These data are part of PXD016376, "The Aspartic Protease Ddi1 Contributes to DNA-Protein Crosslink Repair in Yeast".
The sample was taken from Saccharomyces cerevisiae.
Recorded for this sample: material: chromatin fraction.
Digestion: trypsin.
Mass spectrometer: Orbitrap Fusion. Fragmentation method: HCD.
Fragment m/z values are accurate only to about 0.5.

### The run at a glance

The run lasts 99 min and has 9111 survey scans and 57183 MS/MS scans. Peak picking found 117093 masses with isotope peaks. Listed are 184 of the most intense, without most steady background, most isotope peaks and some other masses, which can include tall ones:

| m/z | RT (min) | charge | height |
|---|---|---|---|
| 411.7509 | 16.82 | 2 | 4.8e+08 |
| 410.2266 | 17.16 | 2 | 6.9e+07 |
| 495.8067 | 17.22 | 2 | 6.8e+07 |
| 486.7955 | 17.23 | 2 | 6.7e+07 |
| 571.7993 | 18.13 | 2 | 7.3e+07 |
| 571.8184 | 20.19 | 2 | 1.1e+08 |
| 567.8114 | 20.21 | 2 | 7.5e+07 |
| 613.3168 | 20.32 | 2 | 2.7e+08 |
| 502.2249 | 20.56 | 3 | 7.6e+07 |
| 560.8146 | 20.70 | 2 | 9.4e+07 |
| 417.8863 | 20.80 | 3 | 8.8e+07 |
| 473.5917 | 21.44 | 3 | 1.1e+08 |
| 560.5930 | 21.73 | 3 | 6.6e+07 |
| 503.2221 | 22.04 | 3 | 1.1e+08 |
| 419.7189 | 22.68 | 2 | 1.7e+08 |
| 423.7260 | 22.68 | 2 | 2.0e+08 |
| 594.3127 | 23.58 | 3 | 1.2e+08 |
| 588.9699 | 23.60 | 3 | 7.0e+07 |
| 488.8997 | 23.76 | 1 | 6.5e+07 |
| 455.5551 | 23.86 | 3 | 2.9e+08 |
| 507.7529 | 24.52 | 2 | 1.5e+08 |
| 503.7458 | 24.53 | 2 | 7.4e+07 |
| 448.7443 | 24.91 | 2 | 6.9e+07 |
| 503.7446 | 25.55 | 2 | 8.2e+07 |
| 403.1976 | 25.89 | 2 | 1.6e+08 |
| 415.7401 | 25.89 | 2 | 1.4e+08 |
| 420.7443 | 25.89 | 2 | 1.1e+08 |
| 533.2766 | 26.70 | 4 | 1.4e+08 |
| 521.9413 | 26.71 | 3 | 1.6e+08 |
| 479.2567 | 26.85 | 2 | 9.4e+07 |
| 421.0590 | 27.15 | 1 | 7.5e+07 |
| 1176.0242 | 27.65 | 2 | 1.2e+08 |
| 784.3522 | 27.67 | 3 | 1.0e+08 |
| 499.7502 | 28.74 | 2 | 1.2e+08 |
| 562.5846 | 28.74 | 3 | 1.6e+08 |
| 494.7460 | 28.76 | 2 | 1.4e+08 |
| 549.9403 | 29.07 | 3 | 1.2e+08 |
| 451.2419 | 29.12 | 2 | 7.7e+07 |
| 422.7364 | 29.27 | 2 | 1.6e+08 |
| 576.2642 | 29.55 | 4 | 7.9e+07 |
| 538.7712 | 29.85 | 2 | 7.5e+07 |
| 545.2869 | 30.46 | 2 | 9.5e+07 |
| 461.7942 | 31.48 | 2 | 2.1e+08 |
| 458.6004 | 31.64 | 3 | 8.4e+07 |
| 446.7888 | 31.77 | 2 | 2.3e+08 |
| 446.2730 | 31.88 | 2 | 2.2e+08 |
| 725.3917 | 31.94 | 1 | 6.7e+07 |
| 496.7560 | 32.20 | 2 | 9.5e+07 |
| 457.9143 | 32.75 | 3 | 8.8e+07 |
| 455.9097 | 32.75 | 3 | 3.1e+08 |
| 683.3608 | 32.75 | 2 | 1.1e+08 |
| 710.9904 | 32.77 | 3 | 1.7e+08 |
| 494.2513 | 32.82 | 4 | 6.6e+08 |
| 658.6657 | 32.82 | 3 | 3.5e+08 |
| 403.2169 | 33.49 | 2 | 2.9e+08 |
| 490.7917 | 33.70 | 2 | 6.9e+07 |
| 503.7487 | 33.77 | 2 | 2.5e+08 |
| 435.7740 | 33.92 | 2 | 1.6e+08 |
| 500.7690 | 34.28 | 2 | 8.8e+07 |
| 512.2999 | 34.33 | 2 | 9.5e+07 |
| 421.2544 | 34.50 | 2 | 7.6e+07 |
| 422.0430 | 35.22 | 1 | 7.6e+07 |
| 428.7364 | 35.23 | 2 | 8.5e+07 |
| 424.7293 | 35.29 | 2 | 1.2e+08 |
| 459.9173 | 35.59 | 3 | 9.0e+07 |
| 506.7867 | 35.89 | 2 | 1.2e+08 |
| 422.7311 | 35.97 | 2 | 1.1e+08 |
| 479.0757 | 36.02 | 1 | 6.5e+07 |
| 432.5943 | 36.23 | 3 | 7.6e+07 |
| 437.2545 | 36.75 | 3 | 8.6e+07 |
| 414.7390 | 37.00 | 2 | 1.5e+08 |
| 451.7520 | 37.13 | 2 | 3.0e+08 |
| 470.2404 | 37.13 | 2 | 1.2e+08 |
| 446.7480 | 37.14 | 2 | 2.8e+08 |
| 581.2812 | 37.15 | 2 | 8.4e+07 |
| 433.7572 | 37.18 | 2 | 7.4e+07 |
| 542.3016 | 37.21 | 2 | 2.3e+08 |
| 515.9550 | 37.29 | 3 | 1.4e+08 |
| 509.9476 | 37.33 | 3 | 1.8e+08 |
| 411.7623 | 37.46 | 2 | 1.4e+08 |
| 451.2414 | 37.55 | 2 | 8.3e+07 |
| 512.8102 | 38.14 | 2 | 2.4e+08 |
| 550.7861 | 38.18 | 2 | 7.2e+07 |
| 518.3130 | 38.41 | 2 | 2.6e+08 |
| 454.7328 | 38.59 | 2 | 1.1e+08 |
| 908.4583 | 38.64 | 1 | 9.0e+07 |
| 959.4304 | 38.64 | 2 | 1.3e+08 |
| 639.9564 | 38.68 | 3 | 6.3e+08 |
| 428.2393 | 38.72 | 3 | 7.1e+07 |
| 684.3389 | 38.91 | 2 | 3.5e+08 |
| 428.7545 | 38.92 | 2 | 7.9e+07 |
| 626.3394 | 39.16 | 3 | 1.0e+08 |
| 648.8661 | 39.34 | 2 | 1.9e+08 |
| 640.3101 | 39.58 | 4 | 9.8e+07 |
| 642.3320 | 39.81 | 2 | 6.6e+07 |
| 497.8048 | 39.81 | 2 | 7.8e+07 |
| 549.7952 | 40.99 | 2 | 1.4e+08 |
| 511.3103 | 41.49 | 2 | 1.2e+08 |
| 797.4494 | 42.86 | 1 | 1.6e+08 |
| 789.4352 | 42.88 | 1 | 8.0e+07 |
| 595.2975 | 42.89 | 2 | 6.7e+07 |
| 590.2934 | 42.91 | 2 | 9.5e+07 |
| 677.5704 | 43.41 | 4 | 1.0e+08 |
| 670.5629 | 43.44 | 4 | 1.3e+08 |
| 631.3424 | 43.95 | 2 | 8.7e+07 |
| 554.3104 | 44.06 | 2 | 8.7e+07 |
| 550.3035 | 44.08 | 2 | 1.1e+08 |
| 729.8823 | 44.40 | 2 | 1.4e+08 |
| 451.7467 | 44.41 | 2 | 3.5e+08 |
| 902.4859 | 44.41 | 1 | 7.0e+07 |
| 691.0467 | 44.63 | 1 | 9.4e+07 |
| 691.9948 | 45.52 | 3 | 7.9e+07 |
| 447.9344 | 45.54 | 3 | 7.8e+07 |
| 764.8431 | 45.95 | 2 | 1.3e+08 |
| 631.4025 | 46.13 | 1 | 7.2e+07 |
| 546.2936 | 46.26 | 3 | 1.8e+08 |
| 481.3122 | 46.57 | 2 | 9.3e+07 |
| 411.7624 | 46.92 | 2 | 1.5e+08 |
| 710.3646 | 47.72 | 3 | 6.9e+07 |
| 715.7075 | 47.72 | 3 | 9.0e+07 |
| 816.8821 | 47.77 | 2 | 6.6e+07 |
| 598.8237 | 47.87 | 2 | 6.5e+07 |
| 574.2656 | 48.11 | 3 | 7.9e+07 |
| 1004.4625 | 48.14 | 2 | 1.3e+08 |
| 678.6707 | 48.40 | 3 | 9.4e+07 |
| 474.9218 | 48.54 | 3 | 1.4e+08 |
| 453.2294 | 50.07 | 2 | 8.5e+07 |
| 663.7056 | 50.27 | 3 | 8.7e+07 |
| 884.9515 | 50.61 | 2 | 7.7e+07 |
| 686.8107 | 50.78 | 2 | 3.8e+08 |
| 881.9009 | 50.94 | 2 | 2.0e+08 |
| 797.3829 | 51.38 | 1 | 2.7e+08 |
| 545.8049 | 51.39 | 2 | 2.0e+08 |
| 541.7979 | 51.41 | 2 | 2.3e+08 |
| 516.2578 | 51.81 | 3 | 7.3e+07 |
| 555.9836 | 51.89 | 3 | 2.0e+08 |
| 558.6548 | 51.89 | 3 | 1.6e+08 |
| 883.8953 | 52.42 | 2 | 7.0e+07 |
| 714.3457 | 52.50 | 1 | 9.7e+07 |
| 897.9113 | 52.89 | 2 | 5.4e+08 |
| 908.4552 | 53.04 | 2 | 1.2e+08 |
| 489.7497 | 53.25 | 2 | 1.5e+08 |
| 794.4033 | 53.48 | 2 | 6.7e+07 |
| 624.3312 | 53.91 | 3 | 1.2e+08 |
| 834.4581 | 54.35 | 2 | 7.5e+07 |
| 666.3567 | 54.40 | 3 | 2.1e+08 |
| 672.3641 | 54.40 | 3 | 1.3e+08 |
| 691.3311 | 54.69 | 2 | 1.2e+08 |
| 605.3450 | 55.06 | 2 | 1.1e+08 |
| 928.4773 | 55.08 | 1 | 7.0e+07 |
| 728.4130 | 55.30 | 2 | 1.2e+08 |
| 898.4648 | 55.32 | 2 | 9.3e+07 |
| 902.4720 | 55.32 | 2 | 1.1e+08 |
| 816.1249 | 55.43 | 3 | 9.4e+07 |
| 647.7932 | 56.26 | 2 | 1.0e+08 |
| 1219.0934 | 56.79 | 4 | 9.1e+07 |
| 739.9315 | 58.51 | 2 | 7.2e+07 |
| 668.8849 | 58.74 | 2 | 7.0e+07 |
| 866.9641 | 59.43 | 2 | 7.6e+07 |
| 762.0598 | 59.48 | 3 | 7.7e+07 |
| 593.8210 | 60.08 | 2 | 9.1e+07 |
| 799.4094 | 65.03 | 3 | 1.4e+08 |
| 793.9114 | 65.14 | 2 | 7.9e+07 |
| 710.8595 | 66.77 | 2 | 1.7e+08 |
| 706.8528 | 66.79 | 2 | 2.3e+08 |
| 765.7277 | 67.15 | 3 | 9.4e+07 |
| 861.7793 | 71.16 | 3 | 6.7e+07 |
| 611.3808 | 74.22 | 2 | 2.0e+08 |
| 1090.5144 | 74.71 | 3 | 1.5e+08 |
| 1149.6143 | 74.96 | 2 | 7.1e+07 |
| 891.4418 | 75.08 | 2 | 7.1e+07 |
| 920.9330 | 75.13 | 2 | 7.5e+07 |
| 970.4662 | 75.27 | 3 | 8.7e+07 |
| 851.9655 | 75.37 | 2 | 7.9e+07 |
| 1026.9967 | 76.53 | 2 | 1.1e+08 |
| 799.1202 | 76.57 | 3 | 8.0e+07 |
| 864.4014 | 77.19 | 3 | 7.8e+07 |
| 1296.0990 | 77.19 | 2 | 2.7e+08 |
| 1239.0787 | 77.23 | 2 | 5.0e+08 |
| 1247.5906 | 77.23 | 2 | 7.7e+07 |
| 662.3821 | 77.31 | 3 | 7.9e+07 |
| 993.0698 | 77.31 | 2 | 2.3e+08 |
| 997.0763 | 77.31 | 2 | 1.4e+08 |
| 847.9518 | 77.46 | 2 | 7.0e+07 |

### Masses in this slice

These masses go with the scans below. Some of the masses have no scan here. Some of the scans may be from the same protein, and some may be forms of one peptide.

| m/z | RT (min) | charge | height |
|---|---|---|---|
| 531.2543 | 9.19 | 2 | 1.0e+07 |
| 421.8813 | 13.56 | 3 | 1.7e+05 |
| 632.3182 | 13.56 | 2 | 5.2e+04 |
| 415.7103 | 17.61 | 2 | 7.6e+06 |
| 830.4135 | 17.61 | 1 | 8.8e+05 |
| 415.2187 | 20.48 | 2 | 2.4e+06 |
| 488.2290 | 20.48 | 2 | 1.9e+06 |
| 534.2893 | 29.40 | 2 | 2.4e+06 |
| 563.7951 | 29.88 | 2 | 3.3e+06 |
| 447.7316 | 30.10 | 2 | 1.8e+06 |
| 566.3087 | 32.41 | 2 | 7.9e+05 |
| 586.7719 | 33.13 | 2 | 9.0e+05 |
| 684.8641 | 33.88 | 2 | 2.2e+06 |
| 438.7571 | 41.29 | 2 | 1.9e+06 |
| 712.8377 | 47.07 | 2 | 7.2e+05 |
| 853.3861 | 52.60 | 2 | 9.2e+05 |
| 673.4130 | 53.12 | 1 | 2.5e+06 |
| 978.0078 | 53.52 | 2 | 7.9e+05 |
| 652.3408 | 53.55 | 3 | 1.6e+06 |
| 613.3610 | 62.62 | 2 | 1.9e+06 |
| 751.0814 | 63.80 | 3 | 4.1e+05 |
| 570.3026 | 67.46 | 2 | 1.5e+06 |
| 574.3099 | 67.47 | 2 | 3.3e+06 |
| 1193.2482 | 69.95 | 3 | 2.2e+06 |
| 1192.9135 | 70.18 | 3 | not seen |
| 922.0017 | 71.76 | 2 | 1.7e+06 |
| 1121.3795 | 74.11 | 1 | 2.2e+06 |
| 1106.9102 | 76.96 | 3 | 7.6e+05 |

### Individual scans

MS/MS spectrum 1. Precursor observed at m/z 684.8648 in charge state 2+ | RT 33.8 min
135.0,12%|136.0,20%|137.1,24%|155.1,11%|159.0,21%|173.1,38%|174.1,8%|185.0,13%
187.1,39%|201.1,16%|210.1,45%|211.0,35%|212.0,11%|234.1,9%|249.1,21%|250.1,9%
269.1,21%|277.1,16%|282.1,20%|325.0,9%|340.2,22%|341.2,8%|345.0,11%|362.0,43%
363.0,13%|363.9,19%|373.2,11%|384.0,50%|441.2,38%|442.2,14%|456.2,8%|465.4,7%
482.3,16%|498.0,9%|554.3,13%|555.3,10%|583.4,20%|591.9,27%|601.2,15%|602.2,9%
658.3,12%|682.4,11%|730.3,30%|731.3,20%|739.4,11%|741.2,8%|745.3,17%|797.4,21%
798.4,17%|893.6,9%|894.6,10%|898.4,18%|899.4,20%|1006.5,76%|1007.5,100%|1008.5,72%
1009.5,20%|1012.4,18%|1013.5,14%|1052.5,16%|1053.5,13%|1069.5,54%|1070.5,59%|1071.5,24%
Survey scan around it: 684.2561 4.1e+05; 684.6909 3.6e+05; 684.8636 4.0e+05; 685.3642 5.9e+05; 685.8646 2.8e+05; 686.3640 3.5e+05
Fragment assignments: {"137.1": "y1-H2O", "155.1": "y1", "159.0": "a2", "187.1": "b2", "269.1": "y2", "282.1": "b3-H2O", "340.2": "y3", "441.2": "y4", "442.2": "y4 isotope", "554.3": "y5", "591.9": "y11²⁺", "682.4": "y6", "797.4": "y7", "898.4": "y8", "1012.4": "y9 or b10-NH3", "1052.5": "y10-NH3", "1053.5": "y10-NH3 isotope", "1069.5": "y10"}
Top hit: VSIGNTDQLTANK[Label:13C(6)15N(2)], 99%

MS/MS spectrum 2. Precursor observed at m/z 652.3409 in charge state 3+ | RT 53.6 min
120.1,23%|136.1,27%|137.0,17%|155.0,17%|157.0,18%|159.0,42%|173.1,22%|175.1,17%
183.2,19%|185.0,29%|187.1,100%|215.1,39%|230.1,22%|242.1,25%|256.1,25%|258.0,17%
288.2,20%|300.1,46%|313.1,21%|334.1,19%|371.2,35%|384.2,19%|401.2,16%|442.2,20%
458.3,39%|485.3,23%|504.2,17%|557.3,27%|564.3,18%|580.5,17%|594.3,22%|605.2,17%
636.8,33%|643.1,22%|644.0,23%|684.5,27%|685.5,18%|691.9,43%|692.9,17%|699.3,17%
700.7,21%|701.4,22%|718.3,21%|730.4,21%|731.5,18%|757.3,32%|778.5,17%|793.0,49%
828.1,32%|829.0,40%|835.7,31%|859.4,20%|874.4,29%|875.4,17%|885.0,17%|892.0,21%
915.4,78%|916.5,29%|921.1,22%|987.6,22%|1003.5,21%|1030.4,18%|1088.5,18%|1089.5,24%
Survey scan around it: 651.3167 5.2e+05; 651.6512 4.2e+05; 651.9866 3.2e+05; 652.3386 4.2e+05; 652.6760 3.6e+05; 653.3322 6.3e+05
Fragment assignments: {"159.0": "a2", "187.1": "b2", "300.1": "b3", "371.2": "b4", "442.2": "b5", "458.3": "y8²⁺", "580.5": "y10²⁺", "636.8": "y11²⁺", "757.3": "y13²⁺", "778.5": "b8-H2O", "793.0": "y14²⁺", "828.1": "y15²⁺", "885.0": "y16²⁺", "915.4": "y8", "916.5": "y8 isotope", "1030.4": "y9"}
Top hit: DALAALQIEDPSADELRK, 99%

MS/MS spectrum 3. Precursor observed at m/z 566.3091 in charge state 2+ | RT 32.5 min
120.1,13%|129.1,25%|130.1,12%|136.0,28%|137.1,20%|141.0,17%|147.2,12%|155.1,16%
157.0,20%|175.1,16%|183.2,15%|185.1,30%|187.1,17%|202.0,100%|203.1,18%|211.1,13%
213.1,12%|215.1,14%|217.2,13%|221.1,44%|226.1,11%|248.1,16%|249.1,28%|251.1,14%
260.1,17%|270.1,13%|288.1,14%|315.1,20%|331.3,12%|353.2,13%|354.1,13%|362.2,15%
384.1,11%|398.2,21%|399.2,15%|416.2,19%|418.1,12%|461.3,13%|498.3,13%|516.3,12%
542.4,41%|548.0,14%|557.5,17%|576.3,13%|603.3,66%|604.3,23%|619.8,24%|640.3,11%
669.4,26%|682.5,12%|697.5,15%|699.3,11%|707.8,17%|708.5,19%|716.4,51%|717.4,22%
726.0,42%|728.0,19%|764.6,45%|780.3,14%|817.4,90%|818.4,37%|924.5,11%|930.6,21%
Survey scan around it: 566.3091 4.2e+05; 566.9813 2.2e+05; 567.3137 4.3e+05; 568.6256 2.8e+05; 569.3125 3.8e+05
Fragment assignments: {"175.1": "y1", "185.1": "b2-NH3", "202.0": "b2", "215.1": "y2-NH3", "315.1": "b3", "331.3": "y3", "398.2": "b4-H2O", "416.2": "b4", "516.3": "y5", "557.5": "parent-H2O²⁺", "603.3": "y6", "604.3": "y6 isotope", "699.3": "y7-NH3", "716.4": "y7", "717.4": "y7 isotope", "817.4": "y8", "818.4": "y8 isotope", "930.6": "y9"}
Top hit: SNITISNAVGR, 99%

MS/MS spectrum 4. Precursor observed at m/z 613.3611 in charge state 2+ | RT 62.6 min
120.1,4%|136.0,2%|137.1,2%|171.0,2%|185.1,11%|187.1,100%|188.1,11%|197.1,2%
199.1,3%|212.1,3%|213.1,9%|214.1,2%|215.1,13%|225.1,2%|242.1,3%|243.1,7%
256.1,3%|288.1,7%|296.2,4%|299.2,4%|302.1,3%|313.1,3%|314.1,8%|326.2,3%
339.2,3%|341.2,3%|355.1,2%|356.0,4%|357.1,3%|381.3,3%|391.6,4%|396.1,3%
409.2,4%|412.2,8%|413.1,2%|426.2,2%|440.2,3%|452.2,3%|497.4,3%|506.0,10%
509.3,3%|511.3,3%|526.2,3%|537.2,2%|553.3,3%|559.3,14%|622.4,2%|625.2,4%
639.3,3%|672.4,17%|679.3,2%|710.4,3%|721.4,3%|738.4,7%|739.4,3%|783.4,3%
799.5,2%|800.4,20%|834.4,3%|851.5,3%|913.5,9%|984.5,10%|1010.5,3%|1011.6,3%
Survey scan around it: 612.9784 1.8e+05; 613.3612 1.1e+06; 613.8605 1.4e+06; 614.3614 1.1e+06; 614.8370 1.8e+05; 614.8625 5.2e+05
Fragment assignments: {"185.1": "a2", "187.1": "y2", "213.1": "b2", "288.1": "y3", "326.2": "b3", "511.3": "b5", "625.2": "b7", "710.4": "a8", "721.4": "b8-NH3", "738.4": "b8", "739.4": "b8 isotope", "834.4": "b9-NH3", "851.5": "b9", "1011.6": "a11"}
Top hit: LVIGQGGLLSTPA, 99%

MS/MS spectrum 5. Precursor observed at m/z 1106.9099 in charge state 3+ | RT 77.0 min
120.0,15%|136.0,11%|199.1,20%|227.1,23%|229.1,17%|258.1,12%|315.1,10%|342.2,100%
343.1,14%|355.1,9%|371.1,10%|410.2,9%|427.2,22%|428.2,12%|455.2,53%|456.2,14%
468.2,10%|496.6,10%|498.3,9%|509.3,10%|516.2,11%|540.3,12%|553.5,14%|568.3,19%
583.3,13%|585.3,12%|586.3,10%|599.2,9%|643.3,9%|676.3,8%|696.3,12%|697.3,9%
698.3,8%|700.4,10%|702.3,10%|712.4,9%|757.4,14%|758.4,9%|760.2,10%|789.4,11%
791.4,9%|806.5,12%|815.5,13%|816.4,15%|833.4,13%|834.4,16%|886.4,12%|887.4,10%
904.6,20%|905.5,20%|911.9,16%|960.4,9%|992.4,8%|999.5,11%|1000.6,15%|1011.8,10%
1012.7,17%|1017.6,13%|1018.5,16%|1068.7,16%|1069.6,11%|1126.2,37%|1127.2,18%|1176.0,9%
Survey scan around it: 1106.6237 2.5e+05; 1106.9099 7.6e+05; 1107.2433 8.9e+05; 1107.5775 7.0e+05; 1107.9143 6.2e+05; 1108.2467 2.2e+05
Fragment assignments: {"136.0": "Y immonium", "199.1": "a2", "227.1": "b2", "258.1": "y2-H2O", "342.2": "b3", "427.2": "a4", "455.2": "b4", "456.2": "b4 isotope", "540.3": "a5", "568.3": "b5", "676.3": "y5", "696.3": "b6", "791.4": "y6", "904.6": "y15²⁺", "1068.7": "y18²⁺ or b10", "1126.2": "y19²⁺"}
Top hit: LLDLLQEGSVDLSQVNYLVLDEADRMLEK, 90%

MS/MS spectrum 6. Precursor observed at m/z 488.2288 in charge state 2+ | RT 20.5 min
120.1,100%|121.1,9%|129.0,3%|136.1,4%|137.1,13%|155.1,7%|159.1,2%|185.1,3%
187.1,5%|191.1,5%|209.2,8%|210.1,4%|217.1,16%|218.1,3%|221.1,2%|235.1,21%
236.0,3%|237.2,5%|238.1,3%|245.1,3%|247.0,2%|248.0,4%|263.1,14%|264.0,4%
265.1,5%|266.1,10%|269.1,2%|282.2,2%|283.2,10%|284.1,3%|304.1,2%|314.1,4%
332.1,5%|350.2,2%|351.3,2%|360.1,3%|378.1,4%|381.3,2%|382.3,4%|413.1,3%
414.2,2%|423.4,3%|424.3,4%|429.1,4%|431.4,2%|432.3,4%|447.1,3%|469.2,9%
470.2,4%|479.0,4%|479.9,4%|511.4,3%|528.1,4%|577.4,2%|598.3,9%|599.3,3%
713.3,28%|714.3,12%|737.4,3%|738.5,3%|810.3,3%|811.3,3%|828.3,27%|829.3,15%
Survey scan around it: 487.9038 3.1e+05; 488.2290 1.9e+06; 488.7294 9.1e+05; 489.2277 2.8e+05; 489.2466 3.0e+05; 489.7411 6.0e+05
Fragment assignments: {"137.1": "y1-H2O", "155.1": "y1", "235.1": "a2", "245.1": "b2-H2O", "263.1": "b2", "265.1": "y2-H2O", "266.1": "y2-NH3", "283.2": "y2", "350.2": "a3", "360.1": "b3-H2O", "378.1": "b3", "382.3": "y3", "469.2": "y4", "598.3": "y5", "599.3": "y5 isotope", "713.3": "y6", "714.3": "y6 isotope", "810.3": "y7-H2O", "811.3": "y7-NH3", "828.3": "y7", "829.3": "y7 isotope"}
Top hit: FDDESVQK[Label:13C(6)15N(2)], 99%

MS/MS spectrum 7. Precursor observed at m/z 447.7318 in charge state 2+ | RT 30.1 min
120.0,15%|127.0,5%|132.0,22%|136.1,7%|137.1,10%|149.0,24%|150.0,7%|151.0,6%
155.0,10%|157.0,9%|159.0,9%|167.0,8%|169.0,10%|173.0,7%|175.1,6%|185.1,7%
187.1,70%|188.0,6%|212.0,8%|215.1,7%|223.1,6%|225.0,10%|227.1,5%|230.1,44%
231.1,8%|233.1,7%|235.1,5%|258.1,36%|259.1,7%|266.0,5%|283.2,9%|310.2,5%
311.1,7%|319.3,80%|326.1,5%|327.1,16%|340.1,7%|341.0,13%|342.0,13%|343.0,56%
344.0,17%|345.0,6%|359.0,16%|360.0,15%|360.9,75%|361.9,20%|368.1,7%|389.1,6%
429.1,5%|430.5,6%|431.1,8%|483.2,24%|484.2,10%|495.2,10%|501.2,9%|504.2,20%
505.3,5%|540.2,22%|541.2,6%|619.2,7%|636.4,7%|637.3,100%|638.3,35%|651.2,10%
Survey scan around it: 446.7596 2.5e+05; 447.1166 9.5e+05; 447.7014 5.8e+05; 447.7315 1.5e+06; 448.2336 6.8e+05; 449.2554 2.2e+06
Fragment assignments: {"137.1": "y1-H2O", "155.0": "y1", "159.0": "W immonium", "230.1": "a2", "258.1": "b2", "319.3": "y7²⁺", "327.1": "y3 or a3", "483.2": "y5", "484.2": "y5 isotope", "540.2": "y6", "541.2": "y6 isotope", "619.2": "y7-H2O", "637.3": "y7", "638.3": "y7 isotope"}
Top hit: AWPGGVGDK[Label:13C(6)15N(2)], 99%

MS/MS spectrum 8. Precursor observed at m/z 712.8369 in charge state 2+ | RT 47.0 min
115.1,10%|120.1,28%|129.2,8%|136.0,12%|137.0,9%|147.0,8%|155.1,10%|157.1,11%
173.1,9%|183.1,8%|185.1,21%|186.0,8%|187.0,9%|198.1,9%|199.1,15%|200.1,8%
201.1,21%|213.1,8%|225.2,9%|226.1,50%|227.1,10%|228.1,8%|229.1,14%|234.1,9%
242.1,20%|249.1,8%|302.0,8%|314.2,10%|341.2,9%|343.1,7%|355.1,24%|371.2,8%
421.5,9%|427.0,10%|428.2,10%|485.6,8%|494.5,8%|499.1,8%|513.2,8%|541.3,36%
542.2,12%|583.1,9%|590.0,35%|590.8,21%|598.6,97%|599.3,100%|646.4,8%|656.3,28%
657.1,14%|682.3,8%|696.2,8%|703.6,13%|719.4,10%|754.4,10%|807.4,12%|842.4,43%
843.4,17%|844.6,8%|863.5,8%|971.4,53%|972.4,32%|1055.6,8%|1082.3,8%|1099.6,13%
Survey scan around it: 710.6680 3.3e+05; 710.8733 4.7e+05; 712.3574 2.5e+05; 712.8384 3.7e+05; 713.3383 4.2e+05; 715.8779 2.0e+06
Fragment assignments: {"185.1": "y1", "201.1": "a2", "229.1": "b2", "314.2": "y2", "428.2": "y3", "541.3": "y4", "542.2": "y4 isotope", "599.3": "y9²⁺", "656.3": "y5", "842.4": "y6", "843.4": "y6 isotope", "971.4": "y7", "972.4": "y7 isotope", "1099.6": "y8"}
Top hit: LDPQEWDINER[Label:13C(6)15N(4)], 99%

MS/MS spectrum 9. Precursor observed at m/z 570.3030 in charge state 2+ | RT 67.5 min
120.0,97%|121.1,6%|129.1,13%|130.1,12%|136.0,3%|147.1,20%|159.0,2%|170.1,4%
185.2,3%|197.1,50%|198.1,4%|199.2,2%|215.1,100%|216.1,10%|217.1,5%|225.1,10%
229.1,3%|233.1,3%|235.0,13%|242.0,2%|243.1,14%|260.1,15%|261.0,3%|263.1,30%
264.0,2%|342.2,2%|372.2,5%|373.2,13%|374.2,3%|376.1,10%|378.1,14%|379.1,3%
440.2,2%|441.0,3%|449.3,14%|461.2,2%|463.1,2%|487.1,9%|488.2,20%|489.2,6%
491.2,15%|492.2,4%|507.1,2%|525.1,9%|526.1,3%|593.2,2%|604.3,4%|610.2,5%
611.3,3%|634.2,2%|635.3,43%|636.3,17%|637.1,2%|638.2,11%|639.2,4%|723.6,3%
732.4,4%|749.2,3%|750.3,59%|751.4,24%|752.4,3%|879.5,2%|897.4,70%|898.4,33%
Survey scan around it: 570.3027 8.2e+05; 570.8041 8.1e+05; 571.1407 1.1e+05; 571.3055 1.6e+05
Fragment assignments: {"120.0": "F immonium", "129.1": "y1-H2O", "147.1": "y1", "215.1": "a2", "225.1": "b2-H2O", "243.1": "b2", "260.1": "y2", "372.2": "b3-H2O", "373.2": "y3", "374.2": "y3 isotope", "449.3": "y7²⁺", "487.1": "b4-H2O", "488.2": "y4", "489.2": "y4 isotope", "634.2": "b5-H2O", "635.3": "y5", "636.3": "y5 isotope", "732.4": "y6-H2O", "749.2": "b6-H2O", "750.3": "y6", "751.4": "y6 isotope", "879.5": "y7-H2O", "897.4": "y7", "898.4": "y7 isotope"}
Top hit: EIFDFDLIK, 99%

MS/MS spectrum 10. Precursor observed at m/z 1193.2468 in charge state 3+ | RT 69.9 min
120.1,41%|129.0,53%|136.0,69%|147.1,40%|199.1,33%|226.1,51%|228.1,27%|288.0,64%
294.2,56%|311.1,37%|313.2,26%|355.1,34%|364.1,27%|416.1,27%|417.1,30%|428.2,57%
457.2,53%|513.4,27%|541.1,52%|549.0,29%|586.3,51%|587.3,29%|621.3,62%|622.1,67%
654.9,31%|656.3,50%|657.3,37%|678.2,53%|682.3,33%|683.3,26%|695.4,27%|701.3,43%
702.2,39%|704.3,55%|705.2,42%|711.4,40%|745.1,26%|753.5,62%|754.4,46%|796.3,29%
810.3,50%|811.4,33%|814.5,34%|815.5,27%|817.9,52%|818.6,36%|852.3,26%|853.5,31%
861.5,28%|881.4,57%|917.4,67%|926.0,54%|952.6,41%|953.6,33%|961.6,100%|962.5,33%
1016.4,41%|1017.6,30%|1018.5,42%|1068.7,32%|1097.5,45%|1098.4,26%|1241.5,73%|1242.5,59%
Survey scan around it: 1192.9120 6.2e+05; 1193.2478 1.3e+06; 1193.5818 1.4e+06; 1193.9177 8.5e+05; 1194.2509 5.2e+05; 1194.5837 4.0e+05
Fragment assignments: {"120.1": "F immonium", "136.0": "Y immonium", "147.1": "y1", "226.1": "b2", "294.2": "y2", "355.1": "b3", "457.2": "y3", "586.3": "y4", "695.4": "b13-H2O²⁺", "701.3": "y5", "704.3": "b13²⁺", "711.4": "b7", "745.1": "b14-H2O²⁺", "796.3": "y6-H2O", "814.5": "y6", "817.9": "b15²⁺", "852.3": "b16-H2O²⁺", "861.5": "b16²⁺", "881.4": "b9", "926.0": "b17²⁺", "961.6": "b18²⁺", "1016.4": "y8", "1017.6": "y8 isotope", "1068.7": "b20²⁺", "1097.5": "b11", "1098.4": "b11 isotope", "1241.5": "y10", "1242.5": "y10 isotope"}
Top hit: KPEPTSAVASEFYVQSEALTSLPQSDIDEYFK with an M+1 precursor, 98%

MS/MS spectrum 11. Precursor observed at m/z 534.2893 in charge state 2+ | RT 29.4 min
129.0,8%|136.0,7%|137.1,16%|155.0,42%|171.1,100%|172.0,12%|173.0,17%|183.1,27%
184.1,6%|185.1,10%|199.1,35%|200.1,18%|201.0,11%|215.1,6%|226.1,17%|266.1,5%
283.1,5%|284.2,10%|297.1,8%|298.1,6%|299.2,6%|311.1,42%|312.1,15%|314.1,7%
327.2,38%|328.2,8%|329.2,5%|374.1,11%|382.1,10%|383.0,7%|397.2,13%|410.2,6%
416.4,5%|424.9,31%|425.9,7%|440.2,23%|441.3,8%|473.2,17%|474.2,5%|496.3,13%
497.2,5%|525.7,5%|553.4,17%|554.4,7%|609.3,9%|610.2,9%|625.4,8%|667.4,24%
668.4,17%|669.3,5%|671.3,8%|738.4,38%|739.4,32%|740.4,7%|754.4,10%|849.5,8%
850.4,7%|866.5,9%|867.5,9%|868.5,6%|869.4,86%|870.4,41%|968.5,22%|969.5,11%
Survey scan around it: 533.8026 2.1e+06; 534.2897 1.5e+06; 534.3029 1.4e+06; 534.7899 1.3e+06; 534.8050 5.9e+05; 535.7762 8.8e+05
Fragment assignments: {"137.1": "y1-H2O", "155.0": "y1", "171.1": "a2", "199.1": "b2", "266.1": "y2-H2O", "284.2": "y2", "297.1": "b3-NH3", "314.1": "b3", "397.2": "y3", "496.3": "y4", "497.2": "y4 isotope", "625.4": "y5", "671.3": "b6", "754.4": "y6", "869.4": "y7", "870.4": "y7 isotope", "968.5": "y8", "969.5": "y8 isotope"}
Top hit: VVDEEVIEK[Label:13C(6)15N(2)], 99%

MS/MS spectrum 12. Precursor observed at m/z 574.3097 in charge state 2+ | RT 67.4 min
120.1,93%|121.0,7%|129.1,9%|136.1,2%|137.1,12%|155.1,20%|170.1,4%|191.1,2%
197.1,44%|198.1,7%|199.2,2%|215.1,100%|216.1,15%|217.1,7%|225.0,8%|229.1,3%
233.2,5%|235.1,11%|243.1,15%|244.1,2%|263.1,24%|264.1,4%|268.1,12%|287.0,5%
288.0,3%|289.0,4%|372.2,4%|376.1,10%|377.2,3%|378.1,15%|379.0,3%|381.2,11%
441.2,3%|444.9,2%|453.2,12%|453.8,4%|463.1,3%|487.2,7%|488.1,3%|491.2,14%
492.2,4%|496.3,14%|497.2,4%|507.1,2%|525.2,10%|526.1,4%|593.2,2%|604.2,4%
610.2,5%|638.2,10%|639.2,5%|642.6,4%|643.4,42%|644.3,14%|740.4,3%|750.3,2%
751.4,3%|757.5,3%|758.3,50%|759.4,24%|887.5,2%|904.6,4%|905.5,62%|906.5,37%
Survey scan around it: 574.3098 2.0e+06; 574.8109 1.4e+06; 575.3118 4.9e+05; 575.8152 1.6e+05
Against scan 9, this peptide measures about 8.01 Da heavier. Recurring here: scan 9's b2. Moved by the same mass: scan 9's y1 to 155.1, y2 to 268.1, y3 to 381.2, y4 to 496.3, y5 to 643.4.
Fragment assignments: {"120.1": "F immonium", "137.1": "y1-H2O", "155.1": "y1", "215.1": "a2", "225.0": "b2-H2O", "243.1": "b2", "268.1": "y2", "372.2": "b3-H2O", "381.2": "y3", "453.2": "y7²⁺", "487.2": "b4-H2O", "488.1": "b4-H2O isotope", "496.3": "y4", "497.2": "y4 isotope", "643.4": "y5", "644.3": "y5 isotope", "740.4": "y6-H2O", "758.3": "y6", "759.4": "y6 isotope", "887.5": "y7-H2O", "905.5": "y7", "906.5": "y7 isotope"}
Top hit: EIFDFDLIK[Label:13C(6)15N(2)], 99%

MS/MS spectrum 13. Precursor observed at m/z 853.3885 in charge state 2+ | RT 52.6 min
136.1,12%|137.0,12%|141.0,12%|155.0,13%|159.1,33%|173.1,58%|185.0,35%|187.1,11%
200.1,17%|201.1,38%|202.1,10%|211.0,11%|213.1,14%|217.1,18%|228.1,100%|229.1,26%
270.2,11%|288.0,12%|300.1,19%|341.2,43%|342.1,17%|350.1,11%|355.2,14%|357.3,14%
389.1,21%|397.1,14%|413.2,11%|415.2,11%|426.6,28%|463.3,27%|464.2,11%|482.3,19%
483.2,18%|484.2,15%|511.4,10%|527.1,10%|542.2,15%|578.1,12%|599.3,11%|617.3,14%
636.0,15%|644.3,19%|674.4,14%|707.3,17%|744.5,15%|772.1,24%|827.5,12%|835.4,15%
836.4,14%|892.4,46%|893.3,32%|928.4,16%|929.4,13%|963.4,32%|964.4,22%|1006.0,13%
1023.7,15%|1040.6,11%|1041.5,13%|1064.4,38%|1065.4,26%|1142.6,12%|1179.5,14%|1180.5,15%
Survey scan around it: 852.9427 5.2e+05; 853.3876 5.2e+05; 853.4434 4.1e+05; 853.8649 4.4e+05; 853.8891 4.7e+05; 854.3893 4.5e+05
Fragment assignments: {"136.1": "Y immonium", "159.1": "W immonium", "185.0": "y1", "200.1": "a2", "211.0": "b2-NH3", "228.1": "b2", "300.1": "y2", "341.2": "b3", "463.3": "y3", "464.2": "y3 isotope", "482.3": "y8²⁺", "527.1": "b4", "707.3": "y5", "835.4": "y6", "892.4": "y7", "893.3": "y7 isotope", "963.4": "y8", "964.4": "y8 isotope", "1064.4": "y9", "1065.4": "y9 isotope", "1179.5": "y10"}
Top hit: INLWDTAGQEDYDR[Label:13C(6)15N(4)], 99%

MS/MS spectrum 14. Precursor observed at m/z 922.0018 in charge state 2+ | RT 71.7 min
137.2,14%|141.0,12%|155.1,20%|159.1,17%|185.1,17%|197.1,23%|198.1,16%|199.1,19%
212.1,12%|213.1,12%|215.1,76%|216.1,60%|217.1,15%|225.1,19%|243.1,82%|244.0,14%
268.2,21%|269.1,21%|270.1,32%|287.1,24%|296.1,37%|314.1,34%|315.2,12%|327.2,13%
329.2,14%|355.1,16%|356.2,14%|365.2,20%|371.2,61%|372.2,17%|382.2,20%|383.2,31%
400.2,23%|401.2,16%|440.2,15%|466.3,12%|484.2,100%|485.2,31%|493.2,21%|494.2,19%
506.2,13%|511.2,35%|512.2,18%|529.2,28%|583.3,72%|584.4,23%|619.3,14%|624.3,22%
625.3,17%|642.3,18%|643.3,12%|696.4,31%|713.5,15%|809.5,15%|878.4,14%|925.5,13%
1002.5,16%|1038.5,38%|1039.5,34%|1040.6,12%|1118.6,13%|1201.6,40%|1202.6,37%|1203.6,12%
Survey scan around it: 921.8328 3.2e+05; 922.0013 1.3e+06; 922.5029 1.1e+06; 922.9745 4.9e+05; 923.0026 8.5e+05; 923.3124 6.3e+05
Fragment assignments: {"137.2": "y1-H2O", "155.1": "y1", "215.1": "a2", "225.1": "b2-H2O", "243.1": "b2", "270.1": "y2", "296.1": "b3-H2O", "314.1": "b3", "371.2": "y3", "372.2": "y3 isotope", "383.2": "b4-H2O", "401.2": "b4", "466.3": "y4-H2O", "484.2": "y4", "485.2": "y4 isotope", "511.2": "b5-H2O", "529.2": "b5", "583.3": "y5", "584.4": "y5 isotope", "624.3": "b6-H2O", "642.3": "b6", "696.4": "y6", "809.5": "y7", "1038.5": "y9", "1201.6": "y10", "1202.6": "y10 isotope"}
Top hit: ELASQIYDNLIVLTDK[Label:13C(6)15N(2)], 99%

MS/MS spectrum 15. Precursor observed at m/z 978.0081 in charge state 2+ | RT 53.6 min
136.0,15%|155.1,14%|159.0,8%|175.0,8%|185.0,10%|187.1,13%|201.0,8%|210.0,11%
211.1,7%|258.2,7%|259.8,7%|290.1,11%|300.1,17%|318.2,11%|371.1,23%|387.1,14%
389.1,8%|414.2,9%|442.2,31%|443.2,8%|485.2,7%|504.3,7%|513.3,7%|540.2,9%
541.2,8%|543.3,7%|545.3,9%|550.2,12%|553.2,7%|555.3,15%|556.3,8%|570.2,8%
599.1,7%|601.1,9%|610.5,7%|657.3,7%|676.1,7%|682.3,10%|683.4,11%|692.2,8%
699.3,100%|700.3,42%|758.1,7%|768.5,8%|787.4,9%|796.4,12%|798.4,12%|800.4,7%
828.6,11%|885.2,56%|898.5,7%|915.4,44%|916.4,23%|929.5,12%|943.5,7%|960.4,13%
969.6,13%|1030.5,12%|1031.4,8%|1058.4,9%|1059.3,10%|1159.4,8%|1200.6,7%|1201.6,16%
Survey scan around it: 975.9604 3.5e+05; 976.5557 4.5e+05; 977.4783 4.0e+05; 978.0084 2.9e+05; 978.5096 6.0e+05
Same neutral mass as scan 2, in a different charge state and at about the same time. Recurring here: scan 2's b2, b3, b4, b5, y8, y9, y15²⁺ and y16²⁺.
Fragment assignments: {"159.0": "a2", "187.1": "b2", "300.1": "b3", "371.1": "b4", "414.2": "a5", "442.2": "b5", "443.2": "b5 isotope", "545.3": "y4", "555.3": "b6", "683.4": "b7", "768.5": "a8", "796.4": "b8", "800.4": "y7-H2O", "828.6": "y15²⁺", "885.2": "y16²⁺", "898.5": "y8-NH3", "915.4": "y8", "916.4": "y8 isotope", "1030.5": "y9", "1031.4": "y9 isotope", "1159.4": "y10"}
Top hit: DALAALQIEDPSADELRK, 99%

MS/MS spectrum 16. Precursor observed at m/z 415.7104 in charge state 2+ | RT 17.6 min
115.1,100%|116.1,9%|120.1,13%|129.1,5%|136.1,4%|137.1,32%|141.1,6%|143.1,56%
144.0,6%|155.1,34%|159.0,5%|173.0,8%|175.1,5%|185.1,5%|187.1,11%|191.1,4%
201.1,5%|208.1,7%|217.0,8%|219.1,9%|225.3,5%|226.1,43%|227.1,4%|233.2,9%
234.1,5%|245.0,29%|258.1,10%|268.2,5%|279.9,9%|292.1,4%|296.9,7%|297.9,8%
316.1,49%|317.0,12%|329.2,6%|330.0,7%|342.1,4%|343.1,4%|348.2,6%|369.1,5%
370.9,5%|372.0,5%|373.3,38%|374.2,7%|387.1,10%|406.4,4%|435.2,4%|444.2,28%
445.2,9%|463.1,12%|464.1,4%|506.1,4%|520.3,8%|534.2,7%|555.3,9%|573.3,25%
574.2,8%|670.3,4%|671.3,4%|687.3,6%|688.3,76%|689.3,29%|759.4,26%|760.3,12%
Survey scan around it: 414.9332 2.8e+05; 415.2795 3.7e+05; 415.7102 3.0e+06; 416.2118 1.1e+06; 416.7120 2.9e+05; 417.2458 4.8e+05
Fragment assignments: {"115.1": "a2", "120.1": "F immonium", "137.1": "y1-H2O", "143.1": "b2", "155.1": "y1", "208.1": "y2-H2O", "226.1": "y2", "258.1": "b3", "369.1": "b4-H2O", "373.3": "y3", "374.2": "y3 isotope", "387.1": "b4", "444.2": "y4", "445.2": "y4 isotope", "555.3": "y5-H2O", "573.3": "y5", "574.2": "y5 isotope", "670.3": "y6-H2O", "671.3": "y6-NH3", "688.3": "y6", "689.3": "y6 isotope", "759.4": "y7", "760.3": "y7 isotope"}
Top hit: AADEAFAK[Label:13C(6)15N(2)], 99%

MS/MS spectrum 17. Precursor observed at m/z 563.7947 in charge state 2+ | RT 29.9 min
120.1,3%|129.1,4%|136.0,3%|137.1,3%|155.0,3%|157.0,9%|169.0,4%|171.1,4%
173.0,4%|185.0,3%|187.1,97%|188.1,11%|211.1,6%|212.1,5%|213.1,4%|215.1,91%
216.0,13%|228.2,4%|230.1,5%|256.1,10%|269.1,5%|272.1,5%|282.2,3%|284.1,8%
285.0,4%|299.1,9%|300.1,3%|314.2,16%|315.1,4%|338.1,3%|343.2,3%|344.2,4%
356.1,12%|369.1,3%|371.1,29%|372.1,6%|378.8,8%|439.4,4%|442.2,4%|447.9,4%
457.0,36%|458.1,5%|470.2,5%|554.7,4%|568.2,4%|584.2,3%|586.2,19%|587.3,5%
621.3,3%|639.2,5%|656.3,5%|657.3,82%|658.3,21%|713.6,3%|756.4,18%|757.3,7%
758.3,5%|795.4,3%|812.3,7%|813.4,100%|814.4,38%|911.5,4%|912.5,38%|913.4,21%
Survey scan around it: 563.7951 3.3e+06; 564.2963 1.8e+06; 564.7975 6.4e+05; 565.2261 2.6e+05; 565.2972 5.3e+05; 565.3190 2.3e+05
Fragment assignments: {"137.1": "y1-H2O", "155.0": "y1", "187.1": "a2", "212.1": "y2", "215.1": "b2", "282.2": "y3-NH3", "299.1": "y3", "314.2": "b3", "338.1": "y4-H2O", "343.2": "a4", "356.1": "y4", "371.1": "b4", "372.1": "b4 isotope", "378.8": "y8²⁺", "442.2": "a5", "457.0": "y10²⁺", "470.2": "b5", "568.2": "y6-H2O", "586.2": "y6", "587.3": "y6 isotope", "639.2": "y7-H2O", "657.3": "y7", "658.3": "y7 isotope", "756.4": "y8", "757.3": "y8 isotope", "795.4": "y9-H2O", "813.4": "y9", "814.4": "y9 isotope", "912.5": "y10", "913.4": "y10 isotope"}
Top hit: DVVGVAETGSGK[Label:13C(6)15N(2)], 99%

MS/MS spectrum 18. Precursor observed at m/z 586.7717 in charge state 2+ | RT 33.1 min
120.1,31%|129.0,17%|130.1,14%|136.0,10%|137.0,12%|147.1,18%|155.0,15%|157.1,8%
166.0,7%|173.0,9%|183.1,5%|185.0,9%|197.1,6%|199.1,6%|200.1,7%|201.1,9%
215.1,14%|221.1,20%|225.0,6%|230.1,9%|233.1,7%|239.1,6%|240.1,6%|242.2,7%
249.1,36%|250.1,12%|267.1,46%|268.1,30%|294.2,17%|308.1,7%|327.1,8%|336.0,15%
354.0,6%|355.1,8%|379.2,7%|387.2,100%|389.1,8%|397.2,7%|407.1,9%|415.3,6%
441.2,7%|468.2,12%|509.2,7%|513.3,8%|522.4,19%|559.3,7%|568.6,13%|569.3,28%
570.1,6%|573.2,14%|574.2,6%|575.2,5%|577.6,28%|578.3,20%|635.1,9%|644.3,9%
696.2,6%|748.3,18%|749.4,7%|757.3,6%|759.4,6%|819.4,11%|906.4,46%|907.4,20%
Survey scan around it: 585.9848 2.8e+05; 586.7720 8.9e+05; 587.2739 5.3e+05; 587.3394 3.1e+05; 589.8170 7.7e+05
Fragment assignments: {"120.1": "F immonium", "129.0": "y1-H2O", "136.0": "Y immonium", "147.1": "y1", "239.1": "a2", "249.1": "b2-H2O", "267.1": "b2", "294.2": "y2", "336.0": "b3-H2O", "354.0": "b3", "397.2": "a4", "407.1": "b4-H2O", "441.2": "y3", "522.4": "y9²⁺", "577.6": "parent-H2O²⁺", "748.3": "y6", "749.4": "y6 isotope", "819.4": "y7", "906.4": "y8", "907.4": "y8 isotope"}
Top hit: EHSAYGSFFK, 99%

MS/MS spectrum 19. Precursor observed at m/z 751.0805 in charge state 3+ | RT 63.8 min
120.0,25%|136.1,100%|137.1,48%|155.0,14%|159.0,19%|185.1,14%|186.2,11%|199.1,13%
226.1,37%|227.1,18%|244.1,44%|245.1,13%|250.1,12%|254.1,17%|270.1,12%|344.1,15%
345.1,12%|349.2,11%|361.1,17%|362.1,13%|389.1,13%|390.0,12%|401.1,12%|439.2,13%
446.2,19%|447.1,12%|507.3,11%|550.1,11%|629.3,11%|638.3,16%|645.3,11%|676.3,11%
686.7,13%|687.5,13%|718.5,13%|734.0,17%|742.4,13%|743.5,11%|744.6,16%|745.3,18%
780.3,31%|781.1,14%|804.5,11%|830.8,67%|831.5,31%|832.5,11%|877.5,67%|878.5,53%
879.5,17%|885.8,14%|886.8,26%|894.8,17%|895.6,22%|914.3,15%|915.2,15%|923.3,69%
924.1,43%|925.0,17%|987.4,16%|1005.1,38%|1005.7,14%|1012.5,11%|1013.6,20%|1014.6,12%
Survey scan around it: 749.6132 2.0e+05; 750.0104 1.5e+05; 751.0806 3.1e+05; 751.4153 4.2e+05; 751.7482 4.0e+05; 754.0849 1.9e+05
Fragment assignments: {"120.0": "F immonium", "136.1": "Y immonium", "155.0": "y1", "226.1": "b2-H2O", "244.1": "b2", "254.1": "y2", "349.2": "y3-H2O", "389.1": "b3-H2O", "439.2": "y8²⁺", "507.3": "y9²⁺", "744.6": "y13²⁺", "745.3": "parent-H2O³⁺", "780.3": "y14²⁺", "830.8": "y15²⁺", "877.5": "y8", "894.8": "y16²⁺", "923.3": "y17²⁺", "1013.6": "y9", "1014.6": "y9 isotope"}
Top hit: ENYGQTADVFLK[Label:13C(6)15N(2)]PVINSIVK[Label:13C(6)15N(2)], 99%

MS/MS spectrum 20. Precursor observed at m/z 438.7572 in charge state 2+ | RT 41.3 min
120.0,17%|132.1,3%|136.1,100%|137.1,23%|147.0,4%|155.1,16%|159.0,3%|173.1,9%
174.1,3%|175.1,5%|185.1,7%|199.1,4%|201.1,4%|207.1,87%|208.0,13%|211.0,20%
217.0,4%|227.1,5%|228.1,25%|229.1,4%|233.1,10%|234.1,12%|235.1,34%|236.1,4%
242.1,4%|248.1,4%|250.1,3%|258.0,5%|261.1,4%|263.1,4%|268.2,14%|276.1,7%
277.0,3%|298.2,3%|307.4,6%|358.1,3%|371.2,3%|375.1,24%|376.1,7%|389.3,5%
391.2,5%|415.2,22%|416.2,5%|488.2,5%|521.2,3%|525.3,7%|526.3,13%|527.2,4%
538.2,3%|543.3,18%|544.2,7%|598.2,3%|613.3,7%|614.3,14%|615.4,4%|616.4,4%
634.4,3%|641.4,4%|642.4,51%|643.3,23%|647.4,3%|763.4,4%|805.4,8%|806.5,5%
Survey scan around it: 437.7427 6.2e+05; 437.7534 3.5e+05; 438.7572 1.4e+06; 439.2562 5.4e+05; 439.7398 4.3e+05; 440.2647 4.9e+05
Fragment assignments: {"120.0": "F immonium", "136.1": "Y immonium", "155.1": "y1", "207.1": "a2", "217.0": "b2-H2O", "235.1": "b2", "268.2": "y2", "415.2": "y3", "416.2": "y3 isotope", "526.3": "y4-NH3", "527.2": "y4-NH3 isotope", "543.3": "y4", "544.2": "y4 isotope", "642.4": "y5", "643.3": "y5 isotope", "805.4": "y6", "806.5": "y6 isotope"}
Top hit: AYVQFLK[Label:13C(6)15N(2)], 99%

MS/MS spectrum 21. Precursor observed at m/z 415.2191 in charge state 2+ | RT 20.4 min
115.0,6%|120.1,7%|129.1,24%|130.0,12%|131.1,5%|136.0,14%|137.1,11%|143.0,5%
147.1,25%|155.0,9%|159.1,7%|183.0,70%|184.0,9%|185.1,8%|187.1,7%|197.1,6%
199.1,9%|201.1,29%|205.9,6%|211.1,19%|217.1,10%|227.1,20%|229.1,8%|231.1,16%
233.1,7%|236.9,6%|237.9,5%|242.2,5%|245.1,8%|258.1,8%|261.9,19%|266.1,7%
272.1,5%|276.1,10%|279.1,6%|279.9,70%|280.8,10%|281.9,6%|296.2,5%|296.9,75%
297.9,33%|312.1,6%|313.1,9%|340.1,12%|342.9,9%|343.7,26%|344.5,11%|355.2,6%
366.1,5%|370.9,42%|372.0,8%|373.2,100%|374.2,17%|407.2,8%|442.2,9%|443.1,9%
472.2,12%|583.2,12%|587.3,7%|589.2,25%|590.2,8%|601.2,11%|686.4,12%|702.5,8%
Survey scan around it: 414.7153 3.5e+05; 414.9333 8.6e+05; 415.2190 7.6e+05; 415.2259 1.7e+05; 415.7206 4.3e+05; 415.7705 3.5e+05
Fragment assignments: {"129.1": "y1-H2O", "147.1": "y1", "201.1": "a2", "211.1": "b2-H2O", "229.1": "b2", "258.1": "y2-H2O", "276.1": "y2", "340.1": "b3-H2O", "355.2": "y3-H2O", "373.2": "y3", "374.2": "y3 isotope", "472.2": "y4", "583.2": "y5-H2O", "601.2": "y5"}
Top hit: EVEVPEK, 98%

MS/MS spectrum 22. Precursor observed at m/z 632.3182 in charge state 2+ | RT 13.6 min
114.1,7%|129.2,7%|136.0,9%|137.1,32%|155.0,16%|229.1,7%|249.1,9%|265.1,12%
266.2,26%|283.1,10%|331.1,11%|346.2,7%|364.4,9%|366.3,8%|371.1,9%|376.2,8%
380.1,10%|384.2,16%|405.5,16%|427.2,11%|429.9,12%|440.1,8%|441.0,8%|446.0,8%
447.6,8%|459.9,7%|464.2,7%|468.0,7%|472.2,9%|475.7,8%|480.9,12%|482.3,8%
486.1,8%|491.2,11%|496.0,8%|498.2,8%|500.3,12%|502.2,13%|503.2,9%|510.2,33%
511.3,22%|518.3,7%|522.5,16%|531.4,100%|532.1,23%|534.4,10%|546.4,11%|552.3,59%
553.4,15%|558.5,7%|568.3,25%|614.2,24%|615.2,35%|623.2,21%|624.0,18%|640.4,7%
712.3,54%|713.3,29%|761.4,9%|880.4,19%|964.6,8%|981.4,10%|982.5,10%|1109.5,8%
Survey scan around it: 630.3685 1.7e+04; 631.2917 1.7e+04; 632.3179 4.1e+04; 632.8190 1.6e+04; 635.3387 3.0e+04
Fragment assignments: {"137.1": "y1-H2O", "155.0": "y1", "265.1": "y2-H2O", "266.2": "y2-NH3", "283.1": "y2", "366.3": "y3-H2O", "384.2": "y3", "464.2": "b4-H2O", "482.3": "b4", "531.4": "y9²⁺", "552.3": "y5", "553.4": "y5 isotope", "623.2": "parent-H2O²⁺", "712.3": "b6", "713.3": "b6 isotope", "880.4": "b8", "964.6": "b9-NH3", "981.4": "b9", "1109.5": "b10"}
Top hit: SDLR[Label:13C(6)15N(4)]DDPATQK[Label:13C(6)15N(2)], 99%

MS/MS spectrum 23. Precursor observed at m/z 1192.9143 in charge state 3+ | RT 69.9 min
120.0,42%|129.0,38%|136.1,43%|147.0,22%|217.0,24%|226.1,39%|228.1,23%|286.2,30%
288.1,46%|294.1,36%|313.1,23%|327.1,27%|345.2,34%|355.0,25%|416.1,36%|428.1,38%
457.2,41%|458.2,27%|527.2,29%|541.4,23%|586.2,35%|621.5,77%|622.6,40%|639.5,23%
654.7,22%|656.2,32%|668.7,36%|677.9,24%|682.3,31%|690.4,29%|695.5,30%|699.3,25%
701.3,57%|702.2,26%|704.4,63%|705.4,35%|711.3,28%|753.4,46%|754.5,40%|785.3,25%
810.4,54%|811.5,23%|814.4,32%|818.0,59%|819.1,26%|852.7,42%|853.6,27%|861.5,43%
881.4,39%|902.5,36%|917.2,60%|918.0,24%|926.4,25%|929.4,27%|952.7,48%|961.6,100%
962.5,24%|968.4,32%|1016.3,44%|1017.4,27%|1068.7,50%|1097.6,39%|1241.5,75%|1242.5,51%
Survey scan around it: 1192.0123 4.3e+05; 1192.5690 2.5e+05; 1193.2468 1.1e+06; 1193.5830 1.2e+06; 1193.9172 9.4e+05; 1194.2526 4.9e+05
Fragment assignments: {"120.0": "F immonium", "136.1": "Y immonium", "147.0": "y1", "226.1": "b2", "294.1": "y2", "327.1": "a3", "355.0": "b3", "457.2": "y3", "586.2": "y4", "621.5": "y10²⁺", "677.9": "y11²⁺", "695.5": "b13-H2O²⁺", "701.3": "y5", "702.2": "y5 isotope", "704.4": "b13²⁺", "711.3": "b7", "810.4": "b8", "811.5": "b8 isotope", "814.4": "y6", "818.0": "b15²⁺", "861.5": "b16²⁺", "881.4": "b9", "926.4": "b17²⁺", "929.4": "y7", "961.6": "b18²⁺", "968.4": "b10", "1016.3": "y8", "1017.4": "y8 isotope", "1068.7": "b20²⁺", "1097.6": "b11", "1241.5": "y10", "1242.5": "y10 isotope"}
Top hit: KPEPTSAVASEFYVQSEALTSLPQSDIDEYFK, 99%

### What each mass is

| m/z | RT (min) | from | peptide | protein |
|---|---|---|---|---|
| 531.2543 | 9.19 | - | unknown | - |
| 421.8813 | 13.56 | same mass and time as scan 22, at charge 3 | SDLR[Label:13C(6)15N(4)]DDPATQK[Label:13C(6)15N(2)] | RHO5 |
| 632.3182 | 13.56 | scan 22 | SDLR[Label:13C(6)15N(4)]DDPATQK[Label:13C(6)15N(2)] | RHO5 |
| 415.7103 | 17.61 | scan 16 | AADEAFAK[Label:13C(6)15N(2)] | SSB2 (or a close relative) |
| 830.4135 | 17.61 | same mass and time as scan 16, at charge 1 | AADEAFAK[Label:13C(6)15N(2)] | SSB2 (or a close relative) |
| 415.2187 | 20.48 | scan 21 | EVEVPEK | DBP3 |
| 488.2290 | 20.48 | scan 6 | FDDESVQK[Label:13C(6)15N(2)] | SSB2 (or a close relative) |
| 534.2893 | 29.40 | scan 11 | VVDEEVIEK[Label:13C(6)15N(2)] | DBP3 |
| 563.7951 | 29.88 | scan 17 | DVVGVAETGSGK[Label:13C(6)15N(2)] | DBP3 |
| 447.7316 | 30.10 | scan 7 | AWPGGVGDK[Label:13C(6)15N(2)] | BAT1 |
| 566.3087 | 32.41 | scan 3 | SNITISNAVGR | SSB2 (or a close relative) |
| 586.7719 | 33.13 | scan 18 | EHSAYGSFFK | DBP3 |
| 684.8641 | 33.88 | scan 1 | VSIGNTDQLTANK[Label:13C(6)15N(2)] | DBP3 |
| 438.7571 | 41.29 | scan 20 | AYVQFLK[Label:13C(6)15N(2)] | PGM1 |
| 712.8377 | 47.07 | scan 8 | LDPQEWDINER[Label:13C(6)15N(4)] | BAT1 |
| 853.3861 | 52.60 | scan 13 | INLWDTAGQEDYDR[Label:13C(6)15N(4)] | RHO5 |
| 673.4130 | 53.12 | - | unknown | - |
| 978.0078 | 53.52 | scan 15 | DALAALQIEDPSADELRK | SSB2 (or a close relative) |
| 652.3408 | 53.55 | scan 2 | DALAALQIEDPSADELRK | SSB2 (or a close relative) |
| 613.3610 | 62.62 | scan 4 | LVIGQGGLLSTPA | PGM1 |
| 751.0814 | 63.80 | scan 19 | ENYGQTADVFLK[Label:13C(6)15N(2)]PVINSIVK[Label:13C(6)15N(2)] | PGM1 |
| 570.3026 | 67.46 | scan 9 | EIFDFDLIK | PGM1 (or a close relative) |
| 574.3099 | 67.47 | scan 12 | EIFDFDLIK[Label:13C(6)15N(2)] | PGM1 (or a close relative) |
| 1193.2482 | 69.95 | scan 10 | KPEPTSAVASEFYVQSEALTSLPQSDIDEYFK with an M+1 precursor | DBP3 |
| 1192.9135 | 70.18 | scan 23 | KPEPTSAVASEFYVQSEALTSLPQSDIDEYFK | DBP3 |
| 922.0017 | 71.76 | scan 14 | ELASQIYDNLIVLTDK[Label:13C(6)15N(2)] | DBP3 |
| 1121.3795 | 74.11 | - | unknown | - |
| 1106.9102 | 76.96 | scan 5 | LLDLLQEGSVDLSQVNYLVLDEADRMLEK | DBP3 |

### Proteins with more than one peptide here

- Scans 1, 5, 10, 11, 14, 17, 18, 21 and 23: 8 peptides of ATP-dependent RNA helicase DBP3 (DBP3, P20447). These scans cover residues 13-21, 54-60, 65-96, 151-162, 193-208, 242-270, 315-327 and 500-509 of its 523 residues.
- Scans 2, 3, 6, 15 and 16: 4 peptides of Ribosome-associated molecular chaperone SSB2 (SSB2, P40150). These scans cover residues 80-87, 503-513, 531-538 and 580-597 of its 613 residues. Each could also come from a close relative.
- Scans 4, 9, 12, 19 and 20: 4 peptides of Phosphoglucomutase 1 (PGM1, P33401). These scans cover residues 86-98, 193-208 and 534-553 of its 570 residues. 1 of the peptides could also come from a close relative.
- Scans 7 and 8: 2 peptides of Branched-chain-amino-acid aminotransferase, mitochondrial (BAT1, P38891). These scans cover residues 210-218 and 300-310 of its 393 residues.
- Scans 13 and 22: 2 peptides of GTP-binding protein RHO5 (RHO5, P53879). These scans cover residues 83-96 and 158-168 of its 331 residues.